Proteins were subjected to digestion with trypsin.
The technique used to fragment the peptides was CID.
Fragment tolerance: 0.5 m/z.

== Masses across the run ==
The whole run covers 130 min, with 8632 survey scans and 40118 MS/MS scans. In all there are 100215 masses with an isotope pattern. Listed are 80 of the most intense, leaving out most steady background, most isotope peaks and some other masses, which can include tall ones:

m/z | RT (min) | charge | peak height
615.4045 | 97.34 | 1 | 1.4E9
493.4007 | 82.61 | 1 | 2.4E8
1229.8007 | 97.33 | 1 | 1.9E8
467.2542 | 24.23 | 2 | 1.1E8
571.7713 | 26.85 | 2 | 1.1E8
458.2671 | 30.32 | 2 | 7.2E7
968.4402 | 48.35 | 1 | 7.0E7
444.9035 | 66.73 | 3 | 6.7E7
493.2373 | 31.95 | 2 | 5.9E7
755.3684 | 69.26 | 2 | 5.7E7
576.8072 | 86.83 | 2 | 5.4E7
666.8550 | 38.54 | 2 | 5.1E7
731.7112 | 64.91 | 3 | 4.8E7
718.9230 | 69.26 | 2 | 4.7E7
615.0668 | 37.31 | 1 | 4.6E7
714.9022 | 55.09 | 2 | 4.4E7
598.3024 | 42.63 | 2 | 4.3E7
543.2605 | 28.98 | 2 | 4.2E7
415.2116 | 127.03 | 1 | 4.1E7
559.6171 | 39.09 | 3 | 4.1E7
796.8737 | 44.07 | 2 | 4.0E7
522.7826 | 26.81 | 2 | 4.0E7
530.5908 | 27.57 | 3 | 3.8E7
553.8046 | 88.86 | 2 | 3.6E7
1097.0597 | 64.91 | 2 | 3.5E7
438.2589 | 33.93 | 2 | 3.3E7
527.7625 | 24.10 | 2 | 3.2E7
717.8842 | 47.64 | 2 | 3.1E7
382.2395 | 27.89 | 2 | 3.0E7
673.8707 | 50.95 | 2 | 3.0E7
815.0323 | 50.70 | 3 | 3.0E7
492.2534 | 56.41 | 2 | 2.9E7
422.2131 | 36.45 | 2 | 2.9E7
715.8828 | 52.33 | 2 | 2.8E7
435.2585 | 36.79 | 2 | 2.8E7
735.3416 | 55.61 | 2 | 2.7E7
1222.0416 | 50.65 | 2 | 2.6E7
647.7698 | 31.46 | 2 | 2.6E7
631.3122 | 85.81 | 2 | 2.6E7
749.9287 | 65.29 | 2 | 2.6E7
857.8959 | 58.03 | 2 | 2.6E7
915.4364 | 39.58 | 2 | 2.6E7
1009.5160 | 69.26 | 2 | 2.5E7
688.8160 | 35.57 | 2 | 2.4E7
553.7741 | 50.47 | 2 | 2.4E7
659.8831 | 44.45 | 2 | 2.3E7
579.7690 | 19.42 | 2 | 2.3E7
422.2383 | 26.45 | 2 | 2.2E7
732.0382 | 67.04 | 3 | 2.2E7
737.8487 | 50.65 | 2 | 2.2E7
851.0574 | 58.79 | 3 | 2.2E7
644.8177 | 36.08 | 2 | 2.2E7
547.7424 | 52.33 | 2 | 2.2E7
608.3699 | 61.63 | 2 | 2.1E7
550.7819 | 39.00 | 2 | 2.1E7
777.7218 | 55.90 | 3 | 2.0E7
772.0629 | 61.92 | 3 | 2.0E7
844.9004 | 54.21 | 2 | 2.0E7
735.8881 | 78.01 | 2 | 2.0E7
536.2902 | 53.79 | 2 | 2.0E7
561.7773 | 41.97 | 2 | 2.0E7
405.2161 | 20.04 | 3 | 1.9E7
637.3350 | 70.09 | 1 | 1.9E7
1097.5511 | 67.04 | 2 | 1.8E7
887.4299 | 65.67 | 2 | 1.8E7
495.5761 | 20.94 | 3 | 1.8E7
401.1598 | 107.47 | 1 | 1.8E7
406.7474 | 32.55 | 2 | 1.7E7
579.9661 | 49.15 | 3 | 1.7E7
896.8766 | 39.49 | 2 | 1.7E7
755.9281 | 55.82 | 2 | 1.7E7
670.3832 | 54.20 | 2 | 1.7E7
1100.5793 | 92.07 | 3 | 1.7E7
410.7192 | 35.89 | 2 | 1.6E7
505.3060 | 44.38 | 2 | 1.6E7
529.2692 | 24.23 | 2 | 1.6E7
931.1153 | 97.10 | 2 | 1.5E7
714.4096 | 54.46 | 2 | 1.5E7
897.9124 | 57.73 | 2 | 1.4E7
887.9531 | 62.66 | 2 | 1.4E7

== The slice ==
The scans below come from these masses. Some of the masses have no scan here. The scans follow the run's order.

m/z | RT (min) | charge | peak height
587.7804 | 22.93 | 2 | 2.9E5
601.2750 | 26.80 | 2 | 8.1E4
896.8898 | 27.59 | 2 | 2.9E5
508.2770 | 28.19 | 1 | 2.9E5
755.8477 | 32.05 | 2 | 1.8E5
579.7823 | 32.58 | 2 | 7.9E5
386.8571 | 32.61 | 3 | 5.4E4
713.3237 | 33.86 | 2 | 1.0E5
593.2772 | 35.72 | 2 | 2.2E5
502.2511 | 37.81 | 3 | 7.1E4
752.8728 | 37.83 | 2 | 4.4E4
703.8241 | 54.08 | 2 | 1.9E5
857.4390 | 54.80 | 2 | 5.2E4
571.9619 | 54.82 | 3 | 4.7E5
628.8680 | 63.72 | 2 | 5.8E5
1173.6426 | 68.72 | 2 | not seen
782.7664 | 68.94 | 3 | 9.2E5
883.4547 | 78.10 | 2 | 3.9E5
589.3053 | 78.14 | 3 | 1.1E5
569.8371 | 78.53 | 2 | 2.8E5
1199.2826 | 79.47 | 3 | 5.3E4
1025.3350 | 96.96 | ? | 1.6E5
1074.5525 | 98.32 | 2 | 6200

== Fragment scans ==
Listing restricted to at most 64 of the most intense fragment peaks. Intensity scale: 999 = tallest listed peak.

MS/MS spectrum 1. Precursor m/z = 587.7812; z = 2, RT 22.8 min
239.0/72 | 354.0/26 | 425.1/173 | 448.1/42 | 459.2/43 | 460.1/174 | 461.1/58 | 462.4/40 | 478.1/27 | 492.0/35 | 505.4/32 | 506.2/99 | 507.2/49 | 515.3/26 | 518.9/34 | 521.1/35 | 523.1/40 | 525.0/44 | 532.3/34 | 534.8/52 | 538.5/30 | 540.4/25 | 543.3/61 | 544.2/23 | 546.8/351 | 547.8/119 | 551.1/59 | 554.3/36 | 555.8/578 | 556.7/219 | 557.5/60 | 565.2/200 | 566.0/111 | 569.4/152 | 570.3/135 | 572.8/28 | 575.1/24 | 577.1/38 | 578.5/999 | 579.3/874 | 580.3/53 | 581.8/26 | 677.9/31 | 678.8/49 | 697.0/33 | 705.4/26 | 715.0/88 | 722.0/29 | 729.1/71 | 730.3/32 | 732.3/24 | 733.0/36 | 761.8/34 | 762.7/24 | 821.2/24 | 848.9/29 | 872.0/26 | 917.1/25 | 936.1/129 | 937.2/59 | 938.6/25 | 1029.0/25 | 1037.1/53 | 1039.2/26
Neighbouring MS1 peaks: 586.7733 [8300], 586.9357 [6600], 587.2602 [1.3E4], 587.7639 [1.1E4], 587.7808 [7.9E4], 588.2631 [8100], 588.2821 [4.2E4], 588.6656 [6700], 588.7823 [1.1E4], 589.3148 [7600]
Identified fragments: 578.5 precursor-H2O 2+, 460.1 y4, 425.1 a4, 936.1 y8, 715.0 b6, 239.0 b2, 937.2 y8 13C, 461.1 y4 13C, 697.0 b6-H2O, 722.0 y6, 354.0 b3, 575.1 y5, 821.2 y7
Match: HTDVM[Oxidation]DAITR
Match confidence: 95%
Not ruled out: none

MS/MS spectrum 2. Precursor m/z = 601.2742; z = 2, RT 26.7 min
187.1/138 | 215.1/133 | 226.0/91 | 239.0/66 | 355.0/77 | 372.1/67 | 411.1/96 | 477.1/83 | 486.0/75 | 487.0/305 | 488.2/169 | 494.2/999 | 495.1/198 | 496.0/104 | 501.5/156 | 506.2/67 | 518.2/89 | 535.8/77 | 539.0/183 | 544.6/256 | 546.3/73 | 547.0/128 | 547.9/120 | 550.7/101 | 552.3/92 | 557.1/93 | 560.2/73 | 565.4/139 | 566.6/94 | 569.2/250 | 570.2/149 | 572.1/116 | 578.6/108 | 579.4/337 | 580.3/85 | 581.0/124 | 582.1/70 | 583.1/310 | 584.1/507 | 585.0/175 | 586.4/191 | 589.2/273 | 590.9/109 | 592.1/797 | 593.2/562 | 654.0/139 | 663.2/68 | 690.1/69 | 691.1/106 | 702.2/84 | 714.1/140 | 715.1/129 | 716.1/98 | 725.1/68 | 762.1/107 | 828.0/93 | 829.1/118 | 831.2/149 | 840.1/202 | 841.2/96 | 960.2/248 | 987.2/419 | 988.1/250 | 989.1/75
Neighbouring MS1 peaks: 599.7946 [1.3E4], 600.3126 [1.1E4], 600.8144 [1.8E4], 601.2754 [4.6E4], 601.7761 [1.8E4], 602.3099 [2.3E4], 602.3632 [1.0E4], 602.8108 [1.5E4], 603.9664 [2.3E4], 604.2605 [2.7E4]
Identified fragments: 494.2 y8 2+, 592.1 precursor-H2O 2+, 987.2 y8, 988.1 y8 13C, 840.1 y7, 539.0 y4, 654.0 y5, 187.1 a2, 215.1 b2, 550.7 y9 2+, 841.2 y7 13C, 411.1 y3, 477.1 b4, 663.2 b6, 725.1 y6
Match: TLM[Oxidation]DADQYTK
Match confidence: 99%
Not ruled out: none

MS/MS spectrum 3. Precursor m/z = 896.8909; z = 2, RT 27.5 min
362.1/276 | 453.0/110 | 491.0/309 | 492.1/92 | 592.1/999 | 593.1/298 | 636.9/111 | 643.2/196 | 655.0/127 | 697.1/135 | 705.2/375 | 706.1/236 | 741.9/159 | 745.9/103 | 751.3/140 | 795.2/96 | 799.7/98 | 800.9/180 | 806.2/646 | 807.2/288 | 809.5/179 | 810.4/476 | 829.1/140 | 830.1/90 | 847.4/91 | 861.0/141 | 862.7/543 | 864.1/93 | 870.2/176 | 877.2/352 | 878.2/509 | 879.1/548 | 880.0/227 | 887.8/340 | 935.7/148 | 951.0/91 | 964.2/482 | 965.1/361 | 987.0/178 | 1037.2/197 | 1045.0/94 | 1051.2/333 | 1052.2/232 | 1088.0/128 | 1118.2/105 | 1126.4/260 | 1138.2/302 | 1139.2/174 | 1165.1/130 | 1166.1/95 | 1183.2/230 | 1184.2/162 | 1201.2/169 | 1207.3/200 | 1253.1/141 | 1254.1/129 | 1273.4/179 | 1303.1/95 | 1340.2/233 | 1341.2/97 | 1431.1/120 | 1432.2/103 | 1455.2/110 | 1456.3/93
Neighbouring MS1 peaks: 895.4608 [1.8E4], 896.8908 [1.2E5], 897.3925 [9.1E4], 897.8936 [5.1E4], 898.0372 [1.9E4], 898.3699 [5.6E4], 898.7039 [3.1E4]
Identified fragments: 592.1 y5, 806.2 y7, 964.2 y9, 705.2 y6, 965.1 y9 13C, 877.2 y8, 887.8 precursor-H2O 2+, 1051.2 y10, 491.0 y4, 1138.2 y11, 593.1 y5 13C, 807.2 y7 13C, 362.1 y3, 1340.2 y13, 1052.2 y10 13C, 1183.2 b12-H2O, 987.0 b10, 1139.2 y11 13C, 1201.2 b12, 1184.2 b12-H2O 13C, 741.9 b7, 1253.1 y12, 829.1 b8, 1254.1 y12 13C, 1088.0 b11, 655.0 b6, 636.9 b6-H2O, 453.0 b4, 1455.2 y14, 1341.2 y13 13C, 1456.3 y14 13C, 492.1 y4 13C, 830.1 b8 13C
Match: SSYDSDSSSATLTESQK
Match confidence: 99%
Not ruled out: none

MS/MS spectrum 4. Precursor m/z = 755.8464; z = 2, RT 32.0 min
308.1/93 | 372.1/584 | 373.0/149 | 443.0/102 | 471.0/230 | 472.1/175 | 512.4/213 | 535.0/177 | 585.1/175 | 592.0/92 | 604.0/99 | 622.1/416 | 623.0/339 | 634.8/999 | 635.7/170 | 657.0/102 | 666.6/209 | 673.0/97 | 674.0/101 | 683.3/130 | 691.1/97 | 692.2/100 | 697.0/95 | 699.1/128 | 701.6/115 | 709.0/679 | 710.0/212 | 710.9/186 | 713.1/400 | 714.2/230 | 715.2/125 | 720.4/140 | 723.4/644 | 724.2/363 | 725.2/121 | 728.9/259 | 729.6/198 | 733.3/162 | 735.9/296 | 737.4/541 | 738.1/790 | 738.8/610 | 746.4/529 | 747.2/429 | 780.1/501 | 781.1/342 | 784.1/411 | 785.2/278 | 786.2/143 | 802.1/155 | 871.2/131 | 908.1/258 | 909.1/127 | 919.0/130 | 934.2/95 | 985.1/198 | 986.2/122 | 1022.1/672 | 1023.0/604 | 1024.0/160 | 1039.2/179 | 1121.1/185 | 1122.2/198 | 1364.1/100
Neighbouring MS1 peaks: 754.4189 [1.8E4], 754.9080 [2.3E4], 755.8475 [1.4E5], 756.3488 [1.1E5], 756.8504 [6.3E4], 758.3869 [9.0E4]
Identified fragments: 634.8 y11 2+, 709.0 y6, 1022.1 y9, 372.1 b3-H2O, 746.4 precursor-H2O 2+, 780.1 y7, 622.1 y5, 784.1 b7-H2O, 713.1 b6-H2O, 908.1 y8, 714.2 b6-H2O 13C, 471.0 b4-H2O, 710.0 y6 13C, 1121.1 y10, 535.0 y4, 585.1 b5-H2O, 802.1 b7, 373.0 b3-H2O 13C, 871.2 b8-H2O, 909.1 y8 13C, 1364.1 b12, 604.0 y5-H2O, 691.1 y12 2+ or y6-H2O
Match: EIM[Oxidation]VNQASSC[Carbamidomethyl]DLK
Match confidence: 99%
Not ruled out: none

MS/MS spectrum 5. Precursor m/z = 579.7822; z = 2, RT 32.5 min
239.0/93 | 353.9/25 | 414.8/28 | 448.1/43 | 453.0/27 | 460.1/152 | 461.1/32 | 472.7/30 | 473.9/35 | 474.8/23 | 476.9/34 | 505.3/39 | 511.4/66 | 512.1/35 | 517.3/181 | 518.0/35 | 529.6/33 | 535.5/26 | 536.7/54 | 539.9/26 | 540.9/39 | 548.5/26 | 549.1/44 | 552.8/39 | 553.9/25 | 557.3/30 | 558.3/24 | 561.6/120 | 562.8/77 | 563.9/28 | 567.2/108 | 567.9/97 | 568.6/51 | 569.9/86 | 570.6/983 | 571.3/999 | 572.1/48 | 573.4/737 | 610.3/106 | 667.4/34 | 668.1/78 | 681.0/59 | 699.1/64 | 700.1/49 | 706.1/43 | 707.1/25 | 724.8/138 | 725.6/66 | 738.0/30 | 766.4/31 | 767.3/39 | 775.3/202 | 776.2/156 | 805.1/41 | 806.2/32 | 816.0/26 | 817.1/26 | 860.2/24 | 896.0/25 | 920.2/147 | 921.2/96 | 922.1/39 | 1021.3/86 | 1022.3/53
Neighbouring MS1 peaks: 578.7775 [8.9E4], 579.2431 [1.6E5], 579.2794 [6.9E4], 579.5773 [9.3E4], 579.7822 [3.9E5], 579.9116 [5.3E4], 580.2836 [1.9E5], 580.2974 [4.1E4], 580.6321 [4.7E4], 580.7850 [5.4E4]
Relative to scan 1, the neutral mass is about 16.00 Da lighter. Shared peaks include scan 1's b2, b3 and y4. Shifted by that mass: that scan's b6 to 699.1, y6 to 706.1, y8 to 920.2.
Identified fragments: 570.6 precursor-H2O 2+, 460.1 y4, 920.2 y8, 921.2 y8 13C, 239.0 b2, 1021.3 y9, 699.1 b6, 681.0 b6-H2O, 1022.3 y9 13C, 706.1 y6, 461.1 y4 13C, 453.0 b4, 353.9 b3, 707.1 y6 13C
Match: HTDVMDAITR
Match confidence: 98%
Not ruled out: none

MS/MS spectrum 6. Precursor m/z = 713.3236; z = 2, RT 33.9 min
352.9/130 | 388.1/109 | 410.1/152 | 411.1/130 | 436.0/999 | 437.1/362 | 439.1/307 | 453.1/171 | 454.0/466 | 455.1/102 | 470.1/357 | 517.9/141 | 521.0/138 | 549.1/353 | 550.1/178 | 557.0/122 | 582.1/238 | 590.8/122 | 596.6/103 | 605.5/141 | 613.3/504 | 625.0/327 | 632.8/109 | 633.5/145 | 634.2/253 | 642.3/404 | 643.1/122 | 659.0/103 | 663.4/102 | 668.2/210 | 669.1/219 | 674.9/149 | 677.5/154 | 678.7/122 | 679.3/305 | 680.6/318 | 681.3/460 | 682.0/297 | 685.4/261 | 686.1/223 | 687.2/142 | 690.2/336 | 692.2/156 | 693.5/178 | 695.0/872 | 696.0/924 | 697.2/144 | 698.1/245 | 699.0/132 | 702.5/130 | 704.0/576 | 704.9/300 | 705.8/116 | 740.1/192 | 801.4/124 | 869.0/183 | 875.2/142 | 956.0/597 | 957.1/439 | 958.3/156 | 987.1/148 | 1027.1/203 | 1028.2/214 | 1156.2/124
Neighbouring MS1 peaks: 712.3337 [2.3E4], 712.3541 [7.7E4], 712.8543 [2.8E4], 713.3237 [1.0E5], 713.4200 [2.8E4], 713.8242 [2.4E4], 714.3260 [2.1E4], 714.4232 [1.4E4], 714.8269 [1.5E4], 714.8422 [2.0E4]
Identified fragments: 956.0 y7, 704.0 precursor-H2O 2+, 957.1 y7 13C, 642.3 y10 2+, 470.1 b5, 625.0 y4, 439.1 y3, 668.2 b7-H2O, 740.1 y5, 453.1 b5-NH3, 987.1 b9, 557.0 b6
Match: AAQQASEDWYTR
Match confidence: 99%
Not ruled out: none

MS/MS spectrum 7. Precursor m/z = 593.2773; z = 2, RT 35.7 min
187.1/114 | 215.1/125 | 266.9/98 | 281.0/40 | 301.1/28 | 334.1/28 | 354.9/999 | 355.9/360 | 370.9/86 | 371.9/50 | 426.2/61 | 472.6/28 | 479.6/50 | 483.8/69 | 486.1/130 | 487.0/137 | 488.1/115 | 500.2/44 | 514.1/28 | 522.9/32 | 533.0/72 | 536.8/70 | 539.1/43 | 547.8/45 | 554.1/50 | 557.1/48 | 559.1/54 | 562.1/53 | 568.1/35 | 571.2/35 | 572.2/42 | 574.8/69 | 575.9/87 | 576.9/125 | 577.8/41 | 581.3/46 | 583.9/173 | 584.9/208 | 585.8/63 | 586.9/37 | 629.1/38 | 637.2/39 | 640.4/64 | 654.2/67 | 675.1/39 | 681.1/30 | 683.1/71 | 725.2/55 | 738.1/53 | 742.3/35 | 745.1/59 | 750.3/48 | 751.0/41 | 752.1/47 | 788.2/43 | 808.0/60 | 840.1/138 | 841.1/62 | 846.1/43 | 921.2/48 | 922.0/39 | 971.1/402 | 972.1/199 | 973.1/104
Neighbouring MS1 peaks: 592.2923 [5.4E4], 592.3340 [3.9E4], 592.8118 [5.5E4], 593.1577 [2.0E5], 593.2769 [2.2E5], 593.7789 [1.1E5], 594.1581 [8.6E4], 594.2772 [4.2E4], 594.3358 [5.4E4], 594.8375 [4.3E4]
Relative to scan 2, the neutral mass is about 15.99 Da lighter. The peaks in common include scan 2's b2, y4, y5, y6 and y7. Shifted by that mass, divided by the ion's charge: that scan's y8 to 971.1, y8 2+ to 486.1.
Identified fragments: 971.1 y8, 584.9 precursor-NH3 2+, 972.1 y8 13C, 583.9 precursor-H2O 2+, 840.1 y7, 486.1 y8 2+, 215.1 b2, 187.1 a2, 654.2 y5, 841.1 y7 13C, 725.2 y6, 921.2 b8-NH3, 539.1 y4, 629.1 b6-H2O, 514.1 b5-H2O
Match: TLMDADQYTK
Match confidence: 98%
Not ruled out: none

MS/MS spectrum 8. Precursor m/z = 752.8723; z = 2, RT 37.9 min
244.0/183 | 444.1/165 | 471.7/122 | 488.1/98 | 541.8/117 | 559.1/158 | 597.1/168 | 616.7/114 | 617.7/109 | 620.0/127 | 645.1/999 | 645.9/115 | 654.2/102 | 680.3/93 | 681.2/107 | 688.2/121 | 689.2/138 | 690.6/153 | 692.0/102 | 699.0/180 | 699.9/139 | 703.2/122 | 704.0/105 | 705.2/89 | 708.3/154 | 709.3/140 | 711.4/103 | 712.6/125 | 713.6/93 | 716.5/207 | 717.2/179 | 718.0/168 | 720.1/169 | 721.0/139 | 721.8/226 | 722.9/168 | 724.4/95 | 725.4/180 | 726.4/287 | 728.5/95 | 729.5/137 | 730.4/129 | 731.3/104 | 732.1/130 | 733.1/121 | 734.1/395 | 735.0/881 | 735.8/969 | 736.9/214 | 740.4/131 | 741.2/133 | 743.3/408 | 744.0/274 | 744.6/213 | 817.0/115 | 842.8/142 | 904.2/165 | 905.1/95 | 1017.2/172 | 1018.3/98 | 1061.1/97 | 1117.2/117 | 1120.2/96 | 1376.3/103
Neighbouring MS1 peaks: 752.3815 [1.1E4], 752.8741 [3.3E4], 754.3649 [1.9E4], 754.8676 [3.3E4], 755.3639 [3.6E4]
Identified fragments: 244.0 b2, 1017.2 y9, 904.2 y8, 444.1 y4, 559.1 y5, 688.2 y6, 817.0 b7 or y7, 1376.3 y12, 488.1 b4, 1018.3 y9 13C, 1061.1 b9, 905.1 y8 13C
Match: KDEDLSEEDLALK
Match confidence: 90%
Not ruled out: none

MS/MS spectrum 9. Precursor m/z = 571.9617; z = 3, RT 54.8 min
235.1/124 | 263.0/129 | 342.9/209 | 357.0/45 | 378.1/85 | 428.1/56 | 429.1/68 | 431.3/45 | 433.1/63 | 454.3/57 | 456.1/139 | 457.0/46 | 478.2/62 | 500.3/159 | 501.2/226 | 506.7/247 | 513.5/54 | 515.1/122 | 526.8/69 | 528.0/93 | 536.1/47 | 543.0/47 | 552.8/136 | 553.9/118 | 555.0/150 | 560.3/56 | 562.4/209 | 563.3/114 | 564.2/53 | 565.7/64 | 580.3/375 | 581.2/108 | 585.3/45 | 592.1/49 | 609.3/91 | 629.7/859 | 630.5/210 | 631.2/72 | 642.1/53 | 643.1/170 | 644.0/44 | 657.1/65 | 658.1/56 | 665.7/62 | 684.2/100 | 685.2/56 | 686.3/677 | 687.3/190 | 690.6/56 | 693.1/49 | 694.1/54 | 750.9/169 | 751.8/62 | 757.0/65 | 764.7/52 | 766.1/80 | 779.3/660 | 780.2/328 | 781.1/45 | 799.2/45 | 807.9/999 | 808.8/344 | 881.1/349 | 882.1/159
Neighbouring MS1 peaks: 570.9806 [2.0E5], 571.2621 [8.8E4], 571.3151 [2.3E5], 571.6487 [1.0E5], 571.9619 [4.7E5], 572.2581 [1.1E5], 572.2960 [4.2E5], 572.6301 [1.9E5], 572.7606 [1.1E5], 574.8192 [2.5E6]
Identified fragments: 807.9 y15 2+, 629.7 y11 2+, 686.3 y12 2+, 779.3 y14 2+, 580.3 y10 2+, 506.7 y9 2+ or b11-H2O 2+, 342.9 b4, 750.9 y13 2+, 555.0 b6, 456.1 b5, 684.2 y5, 478.2 y8 2+, 685.2 y5 13C, 457.0 b5 13C, 799.2 y6
Match: VGGEIVFGGVDPQHFR
Match confidence: 99%
Not ruled out: none

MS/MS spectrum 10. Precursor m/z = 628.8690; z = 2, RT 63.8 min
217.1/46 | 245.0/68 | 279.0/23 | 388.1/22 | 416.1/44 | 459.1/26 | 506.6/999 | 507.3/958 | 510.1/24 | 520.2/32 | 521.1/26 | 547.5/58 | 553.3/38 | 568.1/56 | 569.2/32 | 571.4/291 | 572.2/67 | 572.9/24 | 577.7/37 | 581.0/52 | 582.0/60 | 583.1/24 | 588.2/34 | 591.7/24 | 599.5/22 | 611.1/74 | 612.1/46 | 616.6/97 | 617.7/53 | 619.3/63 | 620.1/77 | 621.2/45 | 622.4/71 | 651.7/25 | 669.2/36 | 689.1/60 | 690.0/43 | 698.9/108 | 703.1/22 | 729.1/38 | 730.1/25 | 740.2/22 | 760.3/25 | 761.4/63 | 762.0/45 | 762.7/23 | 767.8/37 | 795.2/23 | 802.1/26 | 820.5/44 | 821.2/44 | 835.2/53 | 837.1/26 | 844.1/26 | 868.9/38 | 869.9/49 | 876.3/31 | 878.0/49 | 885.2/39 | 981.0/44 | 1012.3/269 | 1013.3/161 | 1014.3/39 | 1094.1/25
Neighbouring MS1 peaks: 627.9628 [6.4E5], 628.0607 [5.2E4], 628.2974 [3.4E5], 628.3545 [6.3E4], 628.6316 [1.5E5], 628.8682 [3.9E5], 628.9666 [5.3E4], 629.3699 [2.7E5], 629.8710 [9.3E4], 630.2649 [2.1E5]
Identified fragments: 506.6 y10 2+, 1012.3 y10, 1013.3 y10 13C, 245.0 b2, 689.1 y7, 568.1 b5, 217.1 a2, 669.2 b6, 588.2 y6, 459.1 y5, 388.1 y4
Match: LMPLLTEAGALK
Match confidence: 99%
Not ruled out: none

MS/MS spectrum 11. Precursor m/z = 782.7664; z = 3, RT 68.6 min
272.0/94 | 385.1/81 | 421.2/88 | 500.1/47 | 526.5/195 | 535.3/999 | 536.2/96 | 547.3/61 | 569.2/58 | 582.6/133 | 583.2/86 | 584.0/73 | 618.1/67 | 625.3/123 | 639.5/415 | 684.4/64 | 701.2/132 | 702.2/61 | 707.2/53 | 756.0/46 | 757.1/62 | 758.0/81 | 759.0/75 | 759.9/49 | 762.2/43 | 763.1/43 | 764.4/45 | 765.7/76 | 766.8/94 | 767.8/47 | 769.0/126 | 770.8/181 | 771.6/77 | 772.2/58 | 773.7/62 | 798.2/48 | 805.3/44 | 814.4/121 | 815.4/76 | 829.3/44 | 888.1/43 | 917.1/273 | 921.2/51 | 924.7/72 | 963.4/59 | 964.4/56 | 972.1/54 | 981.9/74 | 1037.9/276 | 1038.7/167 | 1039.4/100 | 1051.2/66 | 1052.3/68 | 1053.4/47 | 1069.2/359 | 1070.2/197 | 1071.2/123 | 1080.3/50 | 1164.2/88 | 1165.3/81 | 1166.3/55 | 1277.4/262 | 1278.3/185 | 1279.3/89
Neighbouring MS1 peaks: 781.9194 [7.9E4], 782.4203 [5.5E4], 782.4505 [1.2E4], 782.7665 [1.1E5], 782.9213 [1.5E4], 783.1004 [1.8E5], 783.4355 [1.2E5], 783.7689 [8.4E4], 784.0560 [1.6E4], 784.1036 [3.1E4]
Identified fragments: 535.3 y10 2+, 639.5 b14 2+, 1069.2 y10, 1037.9 b22 2+, 1277.4 b14, 1070.2 y10 13C, 1278.3 b14 13C, 582.6 b13 2+, 701.2 y6, 814.4 y7, 766.8 b17 2+, 272.0 y2, 421.2 b4, 385.1 y3, 758.0 b17-H2O 2+, 815.4 y7 13C, 1052.3 y10-NH3, 702.2 y6 13C, 569.2 y5-H2O, 1053.4 y10-NH3 13C, 500.1 y4
Match: PIPIGPPPPPSGGLPGTLNSDLPR
Match confidence: 90%
Not ruled out: none

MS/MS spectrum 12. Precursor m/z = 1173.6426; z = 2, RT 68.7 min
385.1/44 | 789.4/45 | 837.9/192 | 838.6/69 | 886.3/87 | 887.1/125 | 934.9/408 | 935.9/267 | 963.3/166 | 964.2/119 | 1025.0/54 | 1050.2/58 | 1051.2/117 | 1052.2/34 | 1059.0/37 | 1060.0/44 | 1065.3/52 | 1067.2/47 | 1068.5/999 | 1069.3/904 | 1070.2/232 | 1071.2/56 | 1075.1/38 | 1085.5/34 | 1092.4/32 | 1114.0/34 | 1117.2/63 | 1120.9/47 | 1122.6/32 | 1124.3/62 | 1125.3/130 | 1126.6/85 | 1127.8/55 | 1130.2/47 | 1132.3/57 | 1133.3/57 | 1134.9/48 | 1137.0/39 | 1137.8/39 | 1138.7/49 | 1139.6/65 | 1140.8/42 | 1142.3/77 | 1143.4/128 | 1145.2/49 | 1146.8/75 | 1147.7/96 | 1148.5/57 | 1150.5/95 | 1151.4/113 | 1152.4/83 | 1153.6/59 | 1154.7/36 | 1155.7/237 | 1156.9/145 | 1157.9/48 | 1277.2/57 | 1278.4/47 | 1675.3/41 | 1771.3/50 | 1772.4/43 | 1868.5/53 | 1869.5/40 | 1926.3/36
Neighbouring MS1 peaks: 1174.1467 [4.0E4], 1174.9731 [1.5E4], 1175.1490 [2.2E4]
Identified fragments: 1068.5 y22 2+, 934.9 y19 2+, 837.9 y17 2+, 963.3 b10 or y20 2+, 1125.3 y23 2+, 886.3 y18 2+, 1146.8 b13-H2O, 789.4 y16 2+, 385.1 y3
Match: PIPIGPPPPPSGGLPGTLNSDLPR
Match confidence: 90%
Not ruled out: none

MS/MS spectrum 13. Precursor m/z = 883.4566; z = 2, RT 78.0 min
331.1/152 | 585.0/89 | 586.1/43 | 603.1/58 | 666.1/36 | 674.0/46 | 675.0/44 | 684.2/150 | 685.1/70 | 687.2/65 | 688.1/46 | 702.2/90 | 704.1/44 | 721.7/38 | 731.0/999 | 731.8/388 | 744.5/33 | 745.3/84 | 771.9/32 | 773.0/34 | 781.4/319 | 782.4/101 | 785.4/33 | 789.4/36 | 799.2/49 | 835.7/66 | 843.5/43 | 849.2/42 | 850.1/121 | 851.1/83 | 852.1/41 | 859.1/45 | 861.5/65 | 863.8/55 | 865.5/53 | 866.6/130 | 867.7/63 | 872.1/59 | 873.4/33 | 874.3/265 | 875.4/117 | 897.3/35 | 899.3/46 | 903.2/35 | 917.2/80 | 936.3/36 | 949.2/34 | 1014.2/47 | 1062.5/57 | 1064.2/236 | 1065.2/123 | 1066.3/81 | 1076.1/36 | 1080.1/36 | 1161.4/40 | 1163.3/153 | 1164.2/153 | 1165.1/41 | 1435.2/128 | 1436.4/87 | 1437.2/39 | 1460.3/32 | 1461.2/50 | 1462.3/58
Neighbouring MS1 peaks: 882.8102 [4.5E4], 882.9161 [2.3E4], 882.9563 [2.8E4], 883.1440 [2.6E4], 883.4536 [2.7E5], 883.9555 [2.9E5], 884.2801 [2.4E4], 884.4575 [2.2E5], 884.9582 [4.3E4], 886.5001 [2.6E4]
Identified fragments: 731.0 y13 2+, 781.4 y14 2+, 874.3 precursor-H2O 2+, 1064.2 y9, 1163.3 y10, 331.1 y3, 684.2 b7-H2O, 1435.2 b13, 1065.2 y9 13C, 850.1 y7, 702.2 b7, 585.0 b6-H2O, 1436.4 b13 13C, 851.1 y7 13C, 685.1 b7-H2O 13C, 687.2 y6, 603.1 b6, 799.2 b8-H2O, 674.0 a7, 586.1 b6-H2O 13C, 949.2 y8
Match: GFTPSLVDVYNELSPK
Match confidence: 99%
Not ruled out: none

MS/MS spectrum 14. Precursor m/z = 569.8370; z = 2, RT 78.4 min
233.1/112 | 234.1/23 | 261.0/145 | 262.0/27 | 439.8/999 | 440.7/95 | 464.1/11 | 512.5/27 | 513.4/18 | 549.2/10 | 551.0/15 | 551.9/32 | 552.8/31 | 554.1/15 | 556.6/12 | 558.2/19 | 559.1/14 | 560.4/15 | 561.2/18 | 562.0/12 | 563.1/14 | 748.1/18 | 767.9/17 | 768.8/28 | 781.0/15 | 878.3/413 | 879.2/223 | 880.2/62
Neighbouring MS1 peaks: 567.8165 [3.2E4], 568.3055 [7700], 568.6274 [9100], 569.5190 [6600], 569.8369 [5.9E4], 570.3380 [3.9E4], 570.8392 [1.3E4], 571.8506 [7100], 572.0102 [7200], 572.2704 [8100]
Identified fragments: 439.8 y8 2+, 878.3 y8, 261.0 b2, 233.1 a2
Match: IFPAFVGFLK
Match confidence: 98%
Not ruled out: none

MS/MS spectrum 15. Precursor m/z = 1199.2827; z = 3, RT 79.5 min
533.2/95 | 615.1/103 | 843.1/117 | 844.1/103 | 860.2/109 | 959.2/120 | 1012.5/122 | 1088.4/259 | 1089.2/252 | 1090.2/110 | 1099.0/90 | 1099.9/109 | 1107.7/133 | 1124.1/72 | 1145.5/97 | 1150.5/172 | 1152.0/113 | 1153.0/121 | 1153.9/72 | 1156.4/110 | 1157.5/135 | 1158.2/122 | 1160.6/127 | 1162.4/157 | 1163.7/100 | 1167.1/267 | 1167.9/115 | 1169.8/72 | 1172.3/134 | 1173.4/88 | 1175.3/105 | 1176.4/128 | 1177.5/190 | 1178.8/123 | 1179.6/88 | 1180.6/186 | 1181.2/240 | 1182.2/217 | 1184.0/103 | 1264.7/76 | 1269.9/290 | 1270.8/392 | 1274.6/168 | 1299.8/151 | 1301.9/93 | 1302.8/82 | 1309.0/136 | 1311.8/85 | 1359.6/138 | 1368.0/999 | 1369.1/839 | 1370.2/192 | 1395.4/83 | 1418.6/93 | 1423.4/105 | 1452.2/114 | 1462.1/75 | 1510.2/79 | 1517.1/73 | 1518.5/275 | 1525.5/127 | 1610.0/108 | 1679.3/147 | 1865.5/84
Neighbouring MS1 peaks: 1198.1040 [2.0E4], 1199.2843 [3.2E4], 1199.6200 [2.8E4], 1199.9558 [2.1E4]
Identified fragments: 1270.8 y24 2+, 1150.5 y10-NH3 or y33 3+, 1157.5 y22 2+, 1452.2 b28 2+, 1418.6 y27 2+, 1462.1 y28 2+
Match: FVEALNSVPVPETHQPAVVAGGN[Deamidated]NVDFLFGLDNK
Match confidence: 15%
Not ruled out: FVEALNSVPVPETHQPAVVAGGNNVDFLFGLDNK as its M+1 isotope (10%); FVEALNSVPVPETHQ[Deamidated]PAVVAGGNNVDFLFGLDNK (10%); FVEALNSVPVPETHQPAVVAGGNN[Deamidated]VDFLFGLDNK (10%)

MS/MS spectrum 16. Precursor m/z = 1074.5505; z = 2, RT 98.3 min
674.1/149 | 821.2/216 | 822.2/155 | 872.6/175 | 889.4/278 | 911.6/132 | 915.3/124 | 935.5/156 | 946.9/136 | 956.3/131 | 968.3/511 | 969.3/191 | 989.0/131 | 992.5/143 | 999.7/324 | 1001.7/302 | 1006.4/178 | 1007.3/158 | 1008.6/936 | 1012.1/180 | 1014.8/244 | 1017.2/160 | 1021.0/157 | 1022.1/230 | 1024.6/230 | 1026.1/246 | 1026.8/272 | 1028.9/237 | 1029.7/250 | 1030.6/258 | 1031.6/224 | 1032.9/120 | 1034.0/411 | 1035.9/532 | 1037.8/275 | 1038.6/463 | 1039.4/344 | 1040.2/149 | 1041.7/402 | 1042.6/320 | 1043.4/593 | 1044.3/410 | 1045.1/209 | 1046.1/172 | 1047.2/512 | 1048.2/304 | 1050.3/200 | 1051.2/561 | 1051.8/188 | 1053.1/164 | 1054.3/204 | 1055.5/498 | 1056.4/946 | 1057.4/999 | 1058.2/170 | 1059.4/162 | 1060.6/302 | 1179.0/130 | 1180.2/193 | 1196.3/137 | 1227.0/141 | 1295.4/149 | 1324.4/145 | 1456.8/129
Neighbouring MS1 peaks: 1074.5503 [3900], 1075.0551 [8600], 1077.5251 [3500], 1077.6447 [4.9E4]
Identified fragments: 968.3 y9, 969.3 y9 13C, 935.5 b9-NH3, 1456.8 b13-H2O
Match: ANIEPSLVQEVFFGNVLSAN
Match confidence: 35%
Not ruled out: none

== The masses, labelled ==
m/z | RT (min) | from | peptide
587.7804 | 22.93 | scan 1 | HTDVM[Oxidation]DAITR
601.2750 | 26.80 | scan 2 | TLM[Oxidation]DADQYTK
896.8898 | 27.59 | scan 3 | SSYDSDSSSATLTESQK
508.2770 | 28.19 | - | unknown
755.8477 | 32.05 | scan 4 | EIM[Oxidation]VNQASSC[Carbamidomethyl]DLK
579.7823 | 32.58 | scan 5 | HTDVMDAITR
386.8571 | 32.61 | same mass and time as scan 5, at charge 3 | HTDVMDAITR
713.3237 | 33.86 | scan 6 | AAQQASEDWYTR
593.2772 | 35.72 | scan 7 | TLMDADQYTK
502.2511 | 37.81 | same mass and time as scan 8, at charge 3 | KDEDLSEEDLALK
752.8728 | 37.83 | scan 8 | KDEDLSEEDLALK
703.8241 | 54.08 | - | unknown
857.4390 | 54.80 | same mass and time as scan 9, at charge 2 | VGGEIVFGGVDPQHFR
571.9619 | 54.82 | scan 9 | VGGEIVFGGVDPQHFR
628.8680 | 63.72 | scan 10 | LMPLLTEAGALK
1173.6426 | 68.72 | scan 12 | PIPIGPPPPPSGGLPGTLNSDLPR
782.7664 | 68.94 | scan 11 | PIPIGPPPPPSGGLPGTLNSDLPR
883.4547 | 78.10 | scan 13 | GFTPSLVDVYNELSPK
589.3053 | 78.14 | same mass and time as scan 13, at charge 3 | GFTPSLVDVYNELSPK
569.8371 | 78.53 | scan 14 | IFPAFVGFLK
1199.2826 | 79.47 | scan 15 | FVEALNSVPVPETHQPAVVAGGN[Deamidated]NVDFLFGLDNK (only a guess)
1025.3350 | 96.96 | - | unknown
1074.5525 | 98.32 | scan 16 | ANIEPSLVQEVFFGNVLSAN (only a guess)